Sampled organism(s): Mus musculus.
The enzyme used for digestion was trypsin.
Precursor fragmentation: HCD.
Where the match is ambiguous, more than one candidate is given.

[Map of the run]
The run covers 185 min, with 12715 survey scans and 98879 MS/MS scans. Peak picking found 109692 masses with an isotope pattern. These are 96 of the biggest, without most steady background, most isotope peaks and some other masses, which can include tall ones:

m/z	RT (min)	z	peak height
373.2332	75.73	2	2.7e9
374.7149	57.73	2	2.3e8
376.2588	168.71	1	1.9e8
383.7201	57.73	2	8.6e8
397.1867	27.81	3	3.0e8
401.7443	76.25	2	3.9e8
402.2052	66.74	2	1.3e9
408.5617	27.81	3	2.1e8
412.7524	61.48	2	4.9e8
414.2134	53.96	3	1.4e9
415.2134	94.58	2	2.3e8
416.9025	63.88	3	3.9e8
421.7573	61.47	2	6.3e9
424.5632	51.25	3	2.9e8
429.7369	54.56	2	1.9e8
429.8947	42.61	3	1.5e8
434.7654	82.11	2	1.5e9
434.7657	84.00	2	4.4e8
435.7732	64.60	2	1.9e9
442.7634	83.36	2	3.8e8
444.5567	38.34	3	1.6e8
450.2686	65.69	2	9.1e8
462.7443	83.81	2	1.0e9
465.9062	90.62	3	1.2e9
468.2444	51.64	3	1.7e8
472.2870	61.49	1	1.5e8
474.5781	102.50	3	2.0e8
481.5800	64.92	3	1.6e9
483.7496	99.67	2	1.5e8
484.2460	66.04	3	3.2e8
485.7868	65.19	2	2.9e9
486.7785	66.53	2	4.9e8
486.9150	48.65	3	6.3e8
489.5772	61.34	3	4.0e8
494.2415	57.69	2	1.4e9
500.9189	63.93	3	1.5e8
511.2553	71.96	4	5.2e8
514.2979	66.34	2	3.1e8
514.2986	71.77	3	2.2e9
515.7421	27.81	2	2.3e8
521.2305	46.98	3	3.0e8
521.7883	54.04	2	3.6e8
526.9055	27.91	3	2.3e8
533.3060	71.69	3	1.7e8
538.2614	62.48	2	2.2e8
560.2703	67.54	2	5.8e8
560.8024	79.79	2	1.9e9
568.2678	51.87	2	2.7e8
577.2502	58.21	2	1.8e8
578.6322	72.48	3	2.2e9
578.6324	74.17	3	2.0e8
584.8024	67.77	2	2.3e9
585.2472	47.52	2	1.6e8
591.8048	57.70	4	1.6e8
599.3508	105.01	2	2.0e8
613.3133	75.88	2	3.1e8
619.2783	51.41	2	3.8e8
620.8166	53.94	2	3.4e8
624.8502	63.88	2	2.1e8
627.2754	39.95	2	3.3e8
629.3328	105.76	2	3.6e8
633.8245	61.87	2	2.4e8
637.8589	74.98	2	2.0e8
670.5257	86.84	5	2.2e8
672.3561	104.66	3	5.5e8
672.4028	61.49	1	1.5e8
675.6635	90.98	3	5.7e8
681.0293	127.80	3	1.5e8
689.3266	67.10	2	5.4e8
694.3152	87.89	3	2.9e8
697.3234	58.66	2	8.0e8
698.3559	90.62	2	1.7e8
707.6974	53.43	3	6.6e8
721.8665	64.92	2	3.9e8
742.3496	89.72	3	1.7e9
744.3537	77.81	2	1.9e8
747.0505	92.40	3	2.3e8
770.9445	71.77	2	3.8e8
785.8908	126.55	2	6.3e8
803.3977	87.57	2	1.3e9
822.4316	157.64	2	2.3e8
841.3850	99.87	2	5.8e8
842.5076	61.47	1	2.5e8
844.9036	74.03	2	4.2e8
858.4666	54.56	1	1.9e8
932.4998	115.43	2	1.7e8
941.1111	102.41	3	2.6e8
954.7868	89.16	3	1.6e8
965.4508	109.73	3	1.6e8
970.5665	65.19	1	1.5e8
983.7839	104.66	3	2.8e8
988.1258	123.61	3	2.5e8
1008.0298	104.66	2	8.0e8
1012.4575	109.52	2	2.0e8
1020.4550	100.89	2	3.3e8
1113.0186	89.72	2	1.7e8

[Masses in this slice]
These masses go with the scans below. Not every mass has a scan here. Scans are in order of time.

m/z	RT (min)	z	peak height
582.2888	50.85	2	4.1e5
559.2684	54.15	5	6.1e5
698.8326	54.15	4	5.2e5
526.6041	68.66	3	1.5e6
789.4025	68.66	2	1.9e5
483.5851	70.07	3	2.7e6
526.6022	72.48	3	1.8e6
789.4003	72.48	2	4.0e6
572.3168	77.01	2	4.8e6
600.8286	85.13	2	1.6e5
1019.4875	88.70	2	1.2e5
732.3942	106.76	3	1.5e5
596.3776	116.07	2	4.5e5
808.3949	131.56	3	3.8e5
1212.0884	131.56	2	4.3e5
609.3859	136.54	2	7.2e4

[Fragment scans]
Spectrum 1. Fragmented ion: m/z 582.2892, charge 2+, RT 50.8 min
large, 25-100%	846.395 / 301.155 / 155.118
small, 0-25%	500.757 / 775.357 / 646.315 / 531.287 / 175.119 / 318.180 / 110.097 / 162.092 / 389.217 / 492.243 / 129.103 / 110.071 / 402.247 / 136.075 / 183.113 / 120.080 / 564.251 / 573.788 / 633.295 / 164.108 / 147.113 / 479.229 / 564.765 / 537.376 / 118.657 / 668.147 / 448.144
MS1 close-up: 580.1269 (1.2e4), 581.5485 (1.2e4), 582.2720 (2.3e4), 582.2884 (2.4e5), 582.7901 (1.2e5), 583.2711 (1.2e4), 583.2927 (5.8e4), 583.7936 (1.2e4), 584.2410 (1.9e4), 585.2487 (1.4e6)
Interpretation: [Delta:H(2)C(2)]-YKAEDEVQR, 0.65
Peaks accounted for:
175.12 → y1
402.25 → y3
531.29 → y4
646.32 → y5
775.36 → y6
846.40 → y7
318.18 → b2
389.22 → b3
633.30 → b5
479.23 → y8-NH3(2+)
301.16 → b2-NH3
162.09 → a1
136.08 → Y immonium

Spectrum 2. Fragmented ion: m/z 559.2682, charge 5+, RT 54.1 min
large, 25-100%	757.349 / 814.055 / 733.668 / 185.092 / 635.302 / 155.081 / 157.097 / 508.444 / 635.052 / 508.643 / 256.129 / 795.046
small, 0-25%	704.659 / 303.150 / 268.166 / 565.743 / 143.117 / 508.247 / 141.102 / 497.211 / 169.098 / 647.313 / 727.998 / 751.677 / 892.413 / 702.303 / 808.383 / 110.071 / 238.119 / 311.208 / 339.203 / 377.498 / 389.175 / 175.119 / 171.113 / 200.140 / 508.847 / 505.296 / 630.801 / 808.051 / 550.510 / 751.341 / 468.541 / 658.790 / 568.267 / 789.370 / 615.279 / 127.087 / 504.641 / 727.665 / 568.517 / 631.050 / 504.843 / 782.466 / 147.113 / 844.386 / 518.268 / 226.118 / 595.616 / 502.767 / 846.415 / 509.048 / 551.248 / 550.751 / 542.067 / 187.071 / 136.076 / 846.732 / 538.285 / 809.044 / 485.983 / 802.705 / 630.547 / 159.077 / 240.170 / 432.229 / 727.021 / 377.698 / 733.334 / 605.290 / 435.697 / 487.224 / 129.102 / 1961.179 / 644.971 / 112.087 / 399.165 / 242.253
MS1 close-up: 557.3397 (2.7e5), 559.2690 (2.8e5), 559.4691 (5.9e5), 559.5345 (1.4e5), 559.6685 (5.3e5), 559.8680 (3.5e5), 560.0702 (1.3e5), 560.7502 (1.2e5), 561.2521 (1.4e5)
Interpretation: SPAPGLASGDRPPSVSSVHSEGDC[Carbamidomethyl]NRR, 0.99
Peaks accounted for:
175.12 → y1
605.29 → y4
303.15 → y4(2+)
389.18 → y6(2+)
497.21 → y8(2+)
565.74 → y9(2+)
377.50 → y9(3+)
615.28 → y10(2+)
658.79 → y11(2+)
702.30 → y12(2+)
468.54 → y12(3+)
892.41 → y16(2+)
647.31 → y17(3+)
704.66 → y19(3+)
733.67 → y20(3+)
757.35 → y21(3+)
795.05 → y22(3+)
814.06 → y23(3+)
508.25 → y24(5+)
185.09 → b2
256.13 → b3
238.12 → b3-H2O
157.10 → a2
127.09 → int(PG-CO)
141.10 → int(PA-CO)
143.12 → int(GL-CO)
155.08 → int(PG)
159.08 → int(AS)
169.10 → int(PA)
171.11 → int(GL)
187.07 → int(EG)
226.12 → int(APG)
268.17 → int(PGL)
339.20 → int(APGL)
110.07 → H immonium
112.09 → R-NH3 immonium
508.44 → y24(5+)+i
508.64 → y24(5+)+2i
508.85 → y24(5+)+3i

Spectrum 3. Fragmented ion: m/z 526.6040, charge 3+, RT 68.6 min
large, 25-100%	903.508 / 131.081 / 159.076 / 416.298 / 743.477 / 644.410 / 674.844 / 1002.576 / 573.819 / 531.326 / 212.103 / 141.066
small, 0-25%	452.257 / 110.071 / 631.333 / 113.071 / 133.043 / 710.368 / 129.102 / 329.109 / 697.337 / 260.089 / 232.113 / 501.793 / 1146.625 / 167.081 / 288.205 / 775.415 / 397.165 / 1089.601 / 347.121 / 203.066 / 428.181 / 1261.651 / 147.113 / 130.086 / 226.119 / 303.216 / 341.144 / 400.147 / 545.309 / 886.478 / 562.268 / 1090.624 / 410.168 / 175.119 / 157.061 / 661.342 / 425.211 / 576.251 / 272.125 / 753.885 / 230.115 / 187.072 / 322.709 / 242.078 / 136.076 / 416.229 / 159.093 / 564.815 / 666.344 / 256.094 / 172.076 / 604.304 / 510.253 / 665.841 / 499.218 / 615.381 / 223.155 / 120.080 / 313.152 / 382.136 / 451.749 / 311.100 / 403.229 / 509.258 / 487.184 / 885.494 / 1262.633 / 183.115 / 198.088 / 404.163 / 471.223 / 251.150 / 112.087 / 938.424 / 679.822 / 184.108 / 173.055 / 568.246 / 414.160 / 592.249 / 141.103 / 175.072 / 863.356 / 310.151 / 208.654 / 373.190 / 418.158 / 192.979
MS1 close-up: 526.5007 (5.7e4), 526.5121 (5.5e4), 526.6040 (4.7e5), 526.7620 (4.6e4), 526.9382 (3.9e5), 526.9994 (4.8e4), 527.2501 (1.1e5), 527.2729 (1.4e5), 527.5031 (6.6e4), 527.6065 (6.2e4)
Interpretation: ASASDGSVC[Carbamidomethyl]VLDLRK, 0.99
Peaks accounted for:
147.11 → y1
303.22 → y2
416.30 → y3
208.65 → y3(2+)
531.33 → y4
644.41 → y5
322.71 → y5(2+)
743.48 → y6
903.51 → y7
452.26 → y7(2+)
1002.58 → y8
501.79 → y8(2+)
1089.60 → y9
545.31 → y9(2+)
1146.63 → y10
573.82 → y10(2+)
1261.65 → y11
631.33 → y11(2+)
674.84 → y12(2+)
710.37 → y13(2+)
753.89 → y14(2+)
159.08 → b2
230.12 → b3
129.10 → y1-H2O
130.09 → y1-NH3
885.49 → y7-H2O
886.48 → y7-NH3
564.82 → y10-H2O(2+)
665.84 → y12-H2O(2+)
666.34 → y12-NH3(2+)
141.07 → b2-H2O
212.10 → b3-H2O
414.16 → b5-H2O
131.08 → a2
173.06 → int(DG)
175.07 → int(SD-CO)
203.07 → int(SD)
242.08 → int(SDG-H2O)
260.09 → int(SDG)
347.12 → int(SDGS)
373.19 → int(C[Carbamidomethyl]VL)
404.16 → int(GSVC[Carbamidomethyl])
112.09 → R-NH3 immonium
133.04 → C(cam) immonium

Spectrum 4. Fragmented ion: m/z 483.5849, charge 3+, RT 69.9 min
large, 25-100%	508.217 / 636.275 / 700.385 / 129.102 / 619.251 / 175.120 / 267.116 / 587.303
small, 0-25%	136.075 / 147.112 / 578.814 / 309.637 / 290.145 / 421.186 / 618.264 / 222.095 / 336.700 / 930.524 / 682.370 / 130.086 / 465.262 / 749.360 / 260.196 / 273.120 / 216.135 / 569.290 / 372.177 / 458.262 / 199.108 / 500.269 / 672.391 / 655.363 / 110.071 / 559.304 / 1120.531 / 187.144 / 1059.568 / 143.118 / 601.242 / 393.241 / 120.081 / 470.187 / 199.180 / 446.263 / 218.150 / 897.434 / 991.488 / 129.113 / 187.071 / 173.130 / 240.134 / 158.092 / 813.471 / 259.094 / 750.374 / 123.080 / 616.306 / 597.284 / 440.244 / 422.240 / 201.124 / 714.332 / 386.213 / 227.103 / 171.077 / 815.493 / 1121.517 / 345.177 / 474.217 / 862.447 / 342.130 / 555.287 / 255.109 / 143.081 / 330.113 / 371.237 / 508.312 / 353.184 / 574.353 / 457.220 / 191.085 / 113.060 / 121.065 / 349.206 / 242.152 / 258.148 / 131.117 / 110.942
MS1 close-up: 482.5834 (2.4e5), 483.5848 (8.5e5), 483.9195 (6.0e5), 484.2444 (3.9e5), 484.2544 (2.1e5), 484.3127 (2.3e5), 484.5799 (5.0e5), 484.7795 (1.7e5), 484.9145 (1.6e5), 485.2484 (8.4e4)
Interpretation: LSKEELIQSMDR, 0.99
Peaks accounted for:
175.12 → y1
290.15 → y2
421.19 → y3
508.22 → y4
636.28 → y5
749.36 → y6
862.45 → y7
991.49 → y8
1120.53 → y9
201.12 → b2
458.26 → b4
587.30 → b5
700.39 → b6
813.47 → b7
158.09 → y1-NH3
273.12 → y2-NH3
618.26 → y5-H2O
619.25 → y5-NH3
309.64 → y5-H2O(2+)
616.31 → y10-NH3(2+)
440.24 → b4-H2O
569.29 → b5-H2O
682.37 → b6-H2O
173.13 → a2
672.39 → a6
216.14 → int(SK)
242.15 → int(IQ)
259.09 → int(EE)
345.18 → int(SKE)
372.18 → int(EEL)
474.22 → int(SKEE)
500.27 → int(KEEL)
129.11 → R immonium

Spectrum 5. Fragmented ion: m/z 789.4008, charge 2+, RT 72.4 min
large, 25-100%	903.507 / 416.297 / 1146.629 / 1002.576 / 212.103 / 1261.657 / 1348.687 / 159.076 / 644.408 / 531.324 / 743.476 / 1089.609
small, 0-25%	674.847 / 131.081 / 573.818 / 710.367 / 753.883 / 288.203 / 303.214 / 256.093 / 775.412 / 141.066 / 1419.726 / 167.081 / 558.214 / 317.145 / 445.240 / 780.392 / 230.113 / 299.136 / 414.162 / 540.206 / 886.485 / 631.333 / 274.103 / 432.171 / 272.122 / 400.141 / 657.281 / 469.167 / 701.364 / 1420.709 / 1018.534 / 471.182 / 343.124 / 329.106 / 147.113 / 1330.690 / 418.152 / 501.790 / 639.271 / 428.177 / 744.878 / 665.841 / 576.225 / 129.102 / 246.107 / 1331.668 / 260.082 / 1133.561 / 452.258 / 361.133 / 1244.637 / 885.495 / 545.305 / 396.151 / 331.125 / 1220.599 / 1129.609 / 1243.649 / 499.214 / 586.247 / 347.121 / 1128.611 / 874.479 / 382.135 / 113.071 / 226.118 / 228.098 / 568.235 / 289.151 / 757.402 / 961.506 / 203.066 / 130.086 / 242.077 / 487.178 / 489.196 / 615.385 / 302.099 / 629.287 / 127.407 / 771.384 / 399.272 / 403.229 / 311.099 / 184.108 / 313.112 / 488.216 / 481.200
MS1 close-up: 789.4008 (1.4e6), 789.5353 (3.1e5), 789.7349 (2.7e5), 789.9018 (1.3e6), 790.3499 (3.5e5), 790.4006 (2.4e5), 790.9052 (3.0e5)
The same neutral mass as scan 3, at another charge, but 4 min later. The peaks in common include that scan's y9(2+), y10, y10(2+), y11, y11(2+), y12(2+), y13(2+) and y14(2+).
Interpretation: ASASDGSVC[Carbamidomethyl]VLDLRK, 0.99
Peaks accounted for:
147.11 → y1
303.21 → y2
416.30 → y3
531.32 → y4
644.41 → y5
743.48 → y6
903.51 → y7
452.26 → y7(2+)
1002.58 → y8
501.79 → y8(2+)
1089.61 → y9
545.31 → y9(2+)
1146.63 → y10
573.82 → y10(2+)
1261.66 → y11
631.33 → y11(2+)
1348.69 → y12
674.85 → y12(2+)
1419.73 → y13
710.37 → y13(2+)
753.88 → y14(2+)
159.08 → b2
230.11 → b3
317.15 → b4
432.17 → b5
489.20 → b6
576.23 → b7
129.10 → y1-H2O
130.09 → y1-NH3
399.27 → y3-NH3
885.50 → y7-H2O
886.49 → y7-NH3
1128.61 → y10-H2O
1129.61 → y10-NH3
1243.65 → y11-H2O
1244.64 → y11-NH3
1331.67 → y12-NH3
665.84 → y12-H2O(2+)
701.36 → y13-H2O(2+)
744.88 → y14-H2O(2+)
141.07 → b2-H2O
212.10 → b3-H2O
299.14 → b4-H2O
414.16 → b5-H2O
471.18 → b6-H2O
558.21 → b7-H2O
657.28 → b8-H2O
131.08 → a2
289.15 → a4
780.39 → precursor-H2O(2+)
203.07 → int(SD)
228.10 → int(SAS-H2O)
246.11 → int(SAS)
256.09 → int(ASD-H2O)
274.10 → int(ASD)
331.13 → int(ASDG)
347.12 → int(SDGS)
361.13 → int(SASD)
488.22 → int(C[Carbamidomethyl]VLD)

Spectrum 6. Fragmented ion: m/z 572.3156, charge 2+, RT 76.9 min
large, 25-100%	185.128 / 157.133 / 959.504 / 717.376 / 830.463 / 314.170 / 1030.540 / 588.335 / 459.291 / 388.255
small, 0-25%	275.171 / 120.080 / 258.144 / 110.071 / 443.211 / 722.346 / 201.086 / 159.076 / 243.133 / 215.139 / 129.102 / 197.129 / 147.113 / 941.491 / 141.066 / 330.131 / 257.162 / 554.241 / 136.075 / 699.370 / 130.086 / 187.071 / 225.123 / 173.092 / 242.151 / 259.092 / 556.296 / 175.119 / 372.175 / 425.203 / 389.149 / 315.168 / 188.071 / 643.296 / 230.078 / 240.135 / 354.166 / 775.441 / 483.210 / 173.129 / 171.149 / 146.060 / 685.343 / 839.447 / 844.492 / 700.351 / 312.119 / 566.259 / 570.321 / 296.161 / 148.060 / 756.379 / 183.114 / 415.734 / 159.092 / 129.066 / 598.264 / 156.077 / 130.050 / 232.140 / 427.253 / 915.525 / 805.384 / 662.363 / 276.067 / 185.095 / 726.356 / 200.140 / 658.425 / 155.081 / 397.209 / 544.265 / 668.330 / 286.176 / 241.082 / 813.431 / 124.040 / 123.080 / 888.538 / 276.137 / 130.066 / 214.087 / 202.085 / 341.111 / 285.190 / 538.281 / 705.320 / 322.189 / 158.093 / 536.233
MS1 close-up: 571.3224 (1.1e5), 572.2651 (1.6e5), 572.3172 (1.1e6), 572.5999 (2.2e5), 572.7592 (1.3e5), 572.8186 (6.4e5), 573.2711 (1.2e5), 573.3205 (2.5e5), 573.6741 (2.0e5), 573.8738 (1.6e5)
Interpretation: LAELEEALQK, 0.99
Peaks accounted for:
147.11 → y1
275.17 → y2
388.26 → y3
459.29 → y4
588.34 → y5
717.38 → y6
830.46 → y7
415.73 → y7(2+)
959.50 → y8
1030.54 → y9
185.13 → b2
314.17 → b3
427.25 → b4
556.30 → b5
685.34 → b6
756.38 → b7
129.10 → y1-H2O
130.09 → y1-NH3
257.16 → y2-H2O
258.14 → y2-NH3
570.32 → y5-H2O
699.37 → y6-H2O
700.35 → y6-NH3
813.43 → y7-NH3
941.49 → y8-H2O
296.16 → b3-H2O
538.28 → b5-H2O
157.13 → a2
286.18 → a3
173.09 → int(AE-CO)
201.09 → int(AE)
215.14 → int(EL-CO)
225.12 → int(EL-H2O)
241.08 → int(EE-H2O)
242.15 → int(LQ)
243.13 → int(EL)
259.09 → int(EE)
312.12 → int(EEA-H2O)
330.13 → int(EEA)
354.17 → int(ELE-H2O)
372.18 → int(ELE)
443.21 → int(AELE)

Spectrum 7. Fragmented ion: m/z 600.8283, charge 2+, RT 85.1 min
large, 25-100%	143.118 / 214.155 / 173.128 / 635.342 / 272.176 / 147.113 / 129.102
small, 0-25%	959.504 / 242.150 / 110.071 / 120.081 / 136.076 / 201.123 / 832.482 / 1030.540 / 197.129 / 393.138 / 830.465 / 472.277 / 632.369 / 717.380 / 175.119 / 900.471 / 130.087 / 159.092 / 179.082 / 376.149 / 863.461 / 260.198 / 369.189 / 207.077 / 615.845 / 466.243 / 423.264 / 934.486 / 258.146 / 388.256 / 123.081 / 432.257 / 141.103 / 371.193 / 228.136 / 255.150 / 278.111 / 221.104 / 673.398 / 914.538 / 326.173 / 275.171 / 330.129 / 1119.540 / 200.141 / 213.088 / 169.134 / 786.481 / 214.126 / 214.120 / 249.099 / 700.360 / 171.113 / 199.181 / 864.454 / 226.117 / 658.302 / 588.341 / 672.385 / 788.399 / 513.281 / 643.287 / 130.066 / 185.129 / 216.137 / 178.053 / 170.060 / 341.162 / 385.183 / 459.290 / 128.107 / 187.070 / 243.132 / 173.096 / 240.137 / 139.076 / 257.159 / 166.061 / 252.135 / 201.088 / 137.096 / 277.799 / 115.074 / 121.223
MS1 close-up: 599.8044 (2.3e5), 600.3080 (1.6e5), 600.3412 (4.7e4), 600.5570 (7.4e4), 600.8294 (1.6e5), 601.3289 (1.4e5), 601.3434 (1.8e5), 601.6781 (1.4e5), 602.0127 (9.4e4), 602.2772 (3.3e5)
Relative to scan 6, the neutral mass is about 57.03 Da heavier. Recurring here: that scan's y2, y3, y4, y5, y6, y7, y8 and y9. Shifted by that mass: that scan's b2 to 242.15, b3 to 371.19.
Interpretation: [Carbamidomethyl]-LAELEEALQK, 0.85
Peaks accounted for:
147.11 → y1
275.17 → y2
388.26 → y3
459.29 → y4
588.34 → y5
717.38 → y6
830.47 → y7
959.50 → y8
1030.54 → y9
171.11 → b1
242.15 → b2
371.19 → b3
129.10 → y1-H2O
130.09 → y1-NH3
257.16 → y2-H2O
258.15 → y2-NH3
700.36 → y6-NH3
143.12 → a1
214.16 → a2
330.13 → int(EEA)

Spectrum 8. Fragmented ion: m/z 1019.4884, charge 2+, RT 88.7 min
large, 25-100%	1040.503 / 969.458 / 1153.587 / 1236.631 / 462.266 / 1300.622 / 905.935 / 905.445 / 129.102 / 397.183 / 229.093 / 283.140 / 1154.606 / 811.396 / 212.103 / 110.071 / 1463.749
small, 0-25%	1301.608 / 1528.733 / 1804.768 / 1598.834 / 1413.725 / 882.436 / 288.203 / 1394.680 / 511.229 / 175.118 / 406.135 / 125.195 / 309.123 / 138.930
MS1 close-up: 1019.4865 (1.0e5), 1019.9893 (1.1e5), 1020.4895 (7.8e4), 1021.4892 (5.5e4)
Interpretation: NNPNANLM[Oxidation]LASASFDSTVR, 0.99
Peaks accounted for:
175.12 → y1
462.27 → y4
811.40 → y7
882.44 → y8
969.46 → y9
1040.50 → y10
1153.59 → y11
1300.62 → y12
1413.73 → y13
905.45 → y17(2+)
229.09 → b2
511.23 → b5
1236.63 → y12-CH4SO
1463.75 → y14-CH4SO
309.12 → b3-NH3
212.10 → int(NP)
283.14 → int(PNA)
397.18 → int(NPNA)

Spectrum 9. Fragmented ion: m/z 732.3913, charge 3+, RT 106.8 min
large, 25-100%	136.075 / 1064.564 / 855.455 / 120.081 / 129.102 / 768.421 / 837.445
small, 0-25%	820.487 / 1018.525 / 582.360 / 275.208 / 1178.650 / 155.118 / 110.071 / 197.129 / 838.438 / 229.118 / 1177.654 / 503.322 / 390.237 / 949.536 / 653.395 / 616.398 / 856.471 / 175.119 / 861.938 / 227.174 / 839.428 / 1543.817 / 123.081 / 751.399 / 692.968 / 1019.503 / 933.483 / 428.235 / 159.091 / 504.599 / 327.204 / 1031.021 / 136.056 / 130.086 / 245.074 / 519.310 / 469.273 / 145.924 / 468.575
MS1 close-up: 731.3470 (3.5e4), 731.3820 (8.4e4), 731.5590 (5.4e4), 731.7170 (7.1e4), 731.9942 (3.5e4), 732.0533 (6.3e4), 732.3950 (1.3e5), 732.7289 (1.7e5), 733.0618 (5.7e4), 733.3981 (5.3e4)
Interpretation: [Delta:H(2)C(2)]-KLGGSLADSYLDEGFLLDKK, 0.90
Peaks accounted for:
275.21 → y2
390.24 → y3
503.32 → y4
616.40 → y5
820.49 → y7
949.54 → y8
1064.56 → y9
1177.65 → y10
155.12 → b1
469.27 → b5
582.36 → b6
653.40 → b7
327.20 → b7(2+)
768.42 → b8
855.46 → b9
428.24 → b9(2+)
1018.53 → b10
129.10 → y1-H2O
130.09 → y1-NH3
751.40 → b8-NH3
837.45 → b9-H2O
838.44 → b9-NH3
227.17 → int(LL)
229.12 → int(LD)
120.08 → F immonium
136.08 → Y immonium
1178.65 → y10+i

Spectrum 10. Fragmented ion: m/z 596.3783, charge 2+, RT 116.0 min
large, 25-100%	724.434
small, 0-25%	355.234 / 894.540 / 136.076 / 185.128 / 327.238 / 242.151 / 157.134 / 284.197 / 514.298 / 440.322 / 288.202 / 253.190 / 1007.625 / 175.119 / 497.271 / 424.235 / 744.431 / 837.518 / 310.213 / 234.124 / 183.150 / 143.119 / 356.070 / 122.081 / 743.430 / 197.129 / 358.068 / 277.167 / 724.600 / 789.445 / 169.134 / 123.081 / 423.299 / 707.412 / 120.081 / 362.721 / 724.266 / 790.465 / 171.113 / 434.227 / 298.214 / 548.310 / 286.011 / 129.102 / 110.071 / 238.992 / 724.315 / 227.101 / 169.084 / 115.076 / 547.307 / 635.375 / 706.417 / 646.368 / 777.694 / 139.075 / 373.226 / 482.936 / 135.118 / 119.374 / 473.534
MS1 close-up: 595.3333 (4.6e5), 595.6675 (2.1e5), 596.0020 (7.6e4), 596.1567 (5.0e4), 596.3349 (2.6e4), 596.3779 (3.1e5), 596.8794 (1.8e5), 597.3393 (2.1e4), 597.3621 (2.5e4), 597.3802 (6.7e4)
Interpretation: LALGIPLPELR, 0.99
Peaks accounted for:
175.12 → y1
288.20 → y2
514.30 → y4
724.43 → y6
362.72 → y6(2+)
837.52 → y7
894.54 → y8
1007.63 → y9
185.13 → b2
298.21 → b3
355.23 → b4
497.27 → y4-NH3
707.41 → y6-NH3
157.13 → a2
327.24 → a4
143.12 → int(LG-CO)
171.11 → int(LG)
227.10 → int(PE)
242.15 → int(ALG)
284.20 → int(LGI)

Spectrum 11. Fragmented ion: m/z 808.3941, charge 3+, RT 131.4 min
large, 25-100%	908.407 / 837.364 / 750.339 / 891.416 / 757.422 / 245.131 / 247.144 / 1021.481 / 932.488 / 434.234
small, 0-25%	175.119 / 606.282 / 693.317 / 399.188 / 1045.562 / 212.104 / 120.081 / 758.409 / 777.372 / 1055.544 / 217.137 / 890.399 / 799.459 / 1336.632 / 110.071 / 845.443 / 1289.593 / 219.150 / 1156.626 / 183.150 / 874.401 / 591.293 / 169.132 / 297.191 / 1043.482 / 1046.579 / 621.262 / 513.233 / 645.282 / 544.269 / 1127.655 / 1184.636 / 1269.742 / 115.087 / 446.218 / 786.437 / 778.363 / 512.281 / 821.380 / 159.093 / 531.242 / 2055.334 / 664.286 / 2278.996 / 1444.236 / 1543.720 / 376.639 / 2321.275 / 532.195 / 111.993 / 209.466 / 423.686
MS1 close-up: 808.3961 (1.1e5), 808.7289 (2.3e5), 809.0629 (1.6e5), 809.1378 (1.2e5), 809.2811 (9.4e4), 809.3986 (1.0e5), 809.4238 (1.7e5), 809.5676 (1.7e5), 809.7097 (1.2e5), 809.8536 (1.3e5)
Interpretation: VFIC[Carbamidomethyl]AWNPVSDLLASGSGDSTAR, 0.99
Peaks accounted for:
175.12 → y1
434.23 → y4
606.28 → y6
693.32 → y7
750.34 → y8
837.36 → y9
908.41 → y10
1021.48 → y11
1336.63 → y14
247.14 → b2
591.29 → b5
777.37 → b6
891.42 → b7
1289.59 → b11
531.24 → y5-H2O
890.40 → y10-H2O
874.40 → b7-NH3
219.15 → a2
212.10 → int(NP)
399.19 → int(PVSD)
532.20 → int(C[Carbamidomethyl]AWN)
120.08 → F immonium
159.09 → W immonium

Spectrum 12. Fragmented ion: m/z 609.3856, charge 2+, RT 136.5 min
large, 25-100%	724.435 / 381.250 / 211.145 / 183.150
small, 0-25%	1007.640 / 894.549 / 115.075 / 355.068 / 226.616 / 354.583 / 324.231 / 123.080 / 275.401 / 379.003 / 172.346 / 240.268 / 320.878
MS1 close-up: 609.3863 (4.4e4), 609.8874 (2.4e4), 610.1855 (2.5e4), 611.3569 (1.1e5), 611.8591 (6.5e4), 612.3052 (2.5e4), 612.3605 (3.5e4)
Interpretation: [Delta:H(2)C(2)]-LALGIPLPELR, 0.40
Peaks accounted for:
724.44 → y6
894.55 → y8
1007.64 → y9
211.15 → b2
324.23 → b3
381.25 → b4
183.15 → a2

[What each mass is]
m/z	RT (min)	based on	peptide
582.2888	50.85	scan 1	[Delta:H(2)C(2)]-YKAEDEVQR (uncertain)
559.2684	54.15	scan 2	SPAPGLASGDRPPSVSSVHSEGDC[Carbamidomethyl]NRR
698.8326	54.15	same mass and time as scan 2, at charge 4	SPAPGLASGDRPPSVSSVHSEGDC[Carbamidomethyl]NRR
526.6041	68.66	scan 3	ASASDGSVC[Carbamidomethyl]VLDLRK
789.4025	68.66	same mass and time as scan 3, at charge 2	ASASDGSVC[Carbamidomethyl]VLDLRK
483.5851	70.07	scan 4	LSKEELIQSMDR
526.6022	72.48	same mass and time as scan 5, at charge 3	ASASDGSVC[Carbamidomethyl]VLDLRK
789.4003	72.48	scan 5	ASASDGSVC[Carbamidomethyl]VLDLRK
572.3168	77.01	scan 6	LAELEEALQK
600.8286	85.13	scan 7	[Carbamidomethyl]-LAELEEALQK
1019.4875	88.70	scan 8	NNPNANLM[Oxidation]LASASFDSTVR
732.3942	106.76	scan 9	[Delta:H(2)C(2)]-KLGGSLADSYLDEGFLLDKK
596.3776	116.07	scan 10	LALGIPLPELR
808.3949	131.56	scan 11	VFIC[Carbamidomethyl]AWNPVSDLLASGSGDSTAR
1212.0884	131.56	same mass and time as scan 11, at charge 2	VFIC[Carbamidomethyl]AWNPVSDLLASGSGDSTAR
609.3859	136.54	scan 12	[Delta:H(2)C(2)]-LALGIPLPELR (only a guess)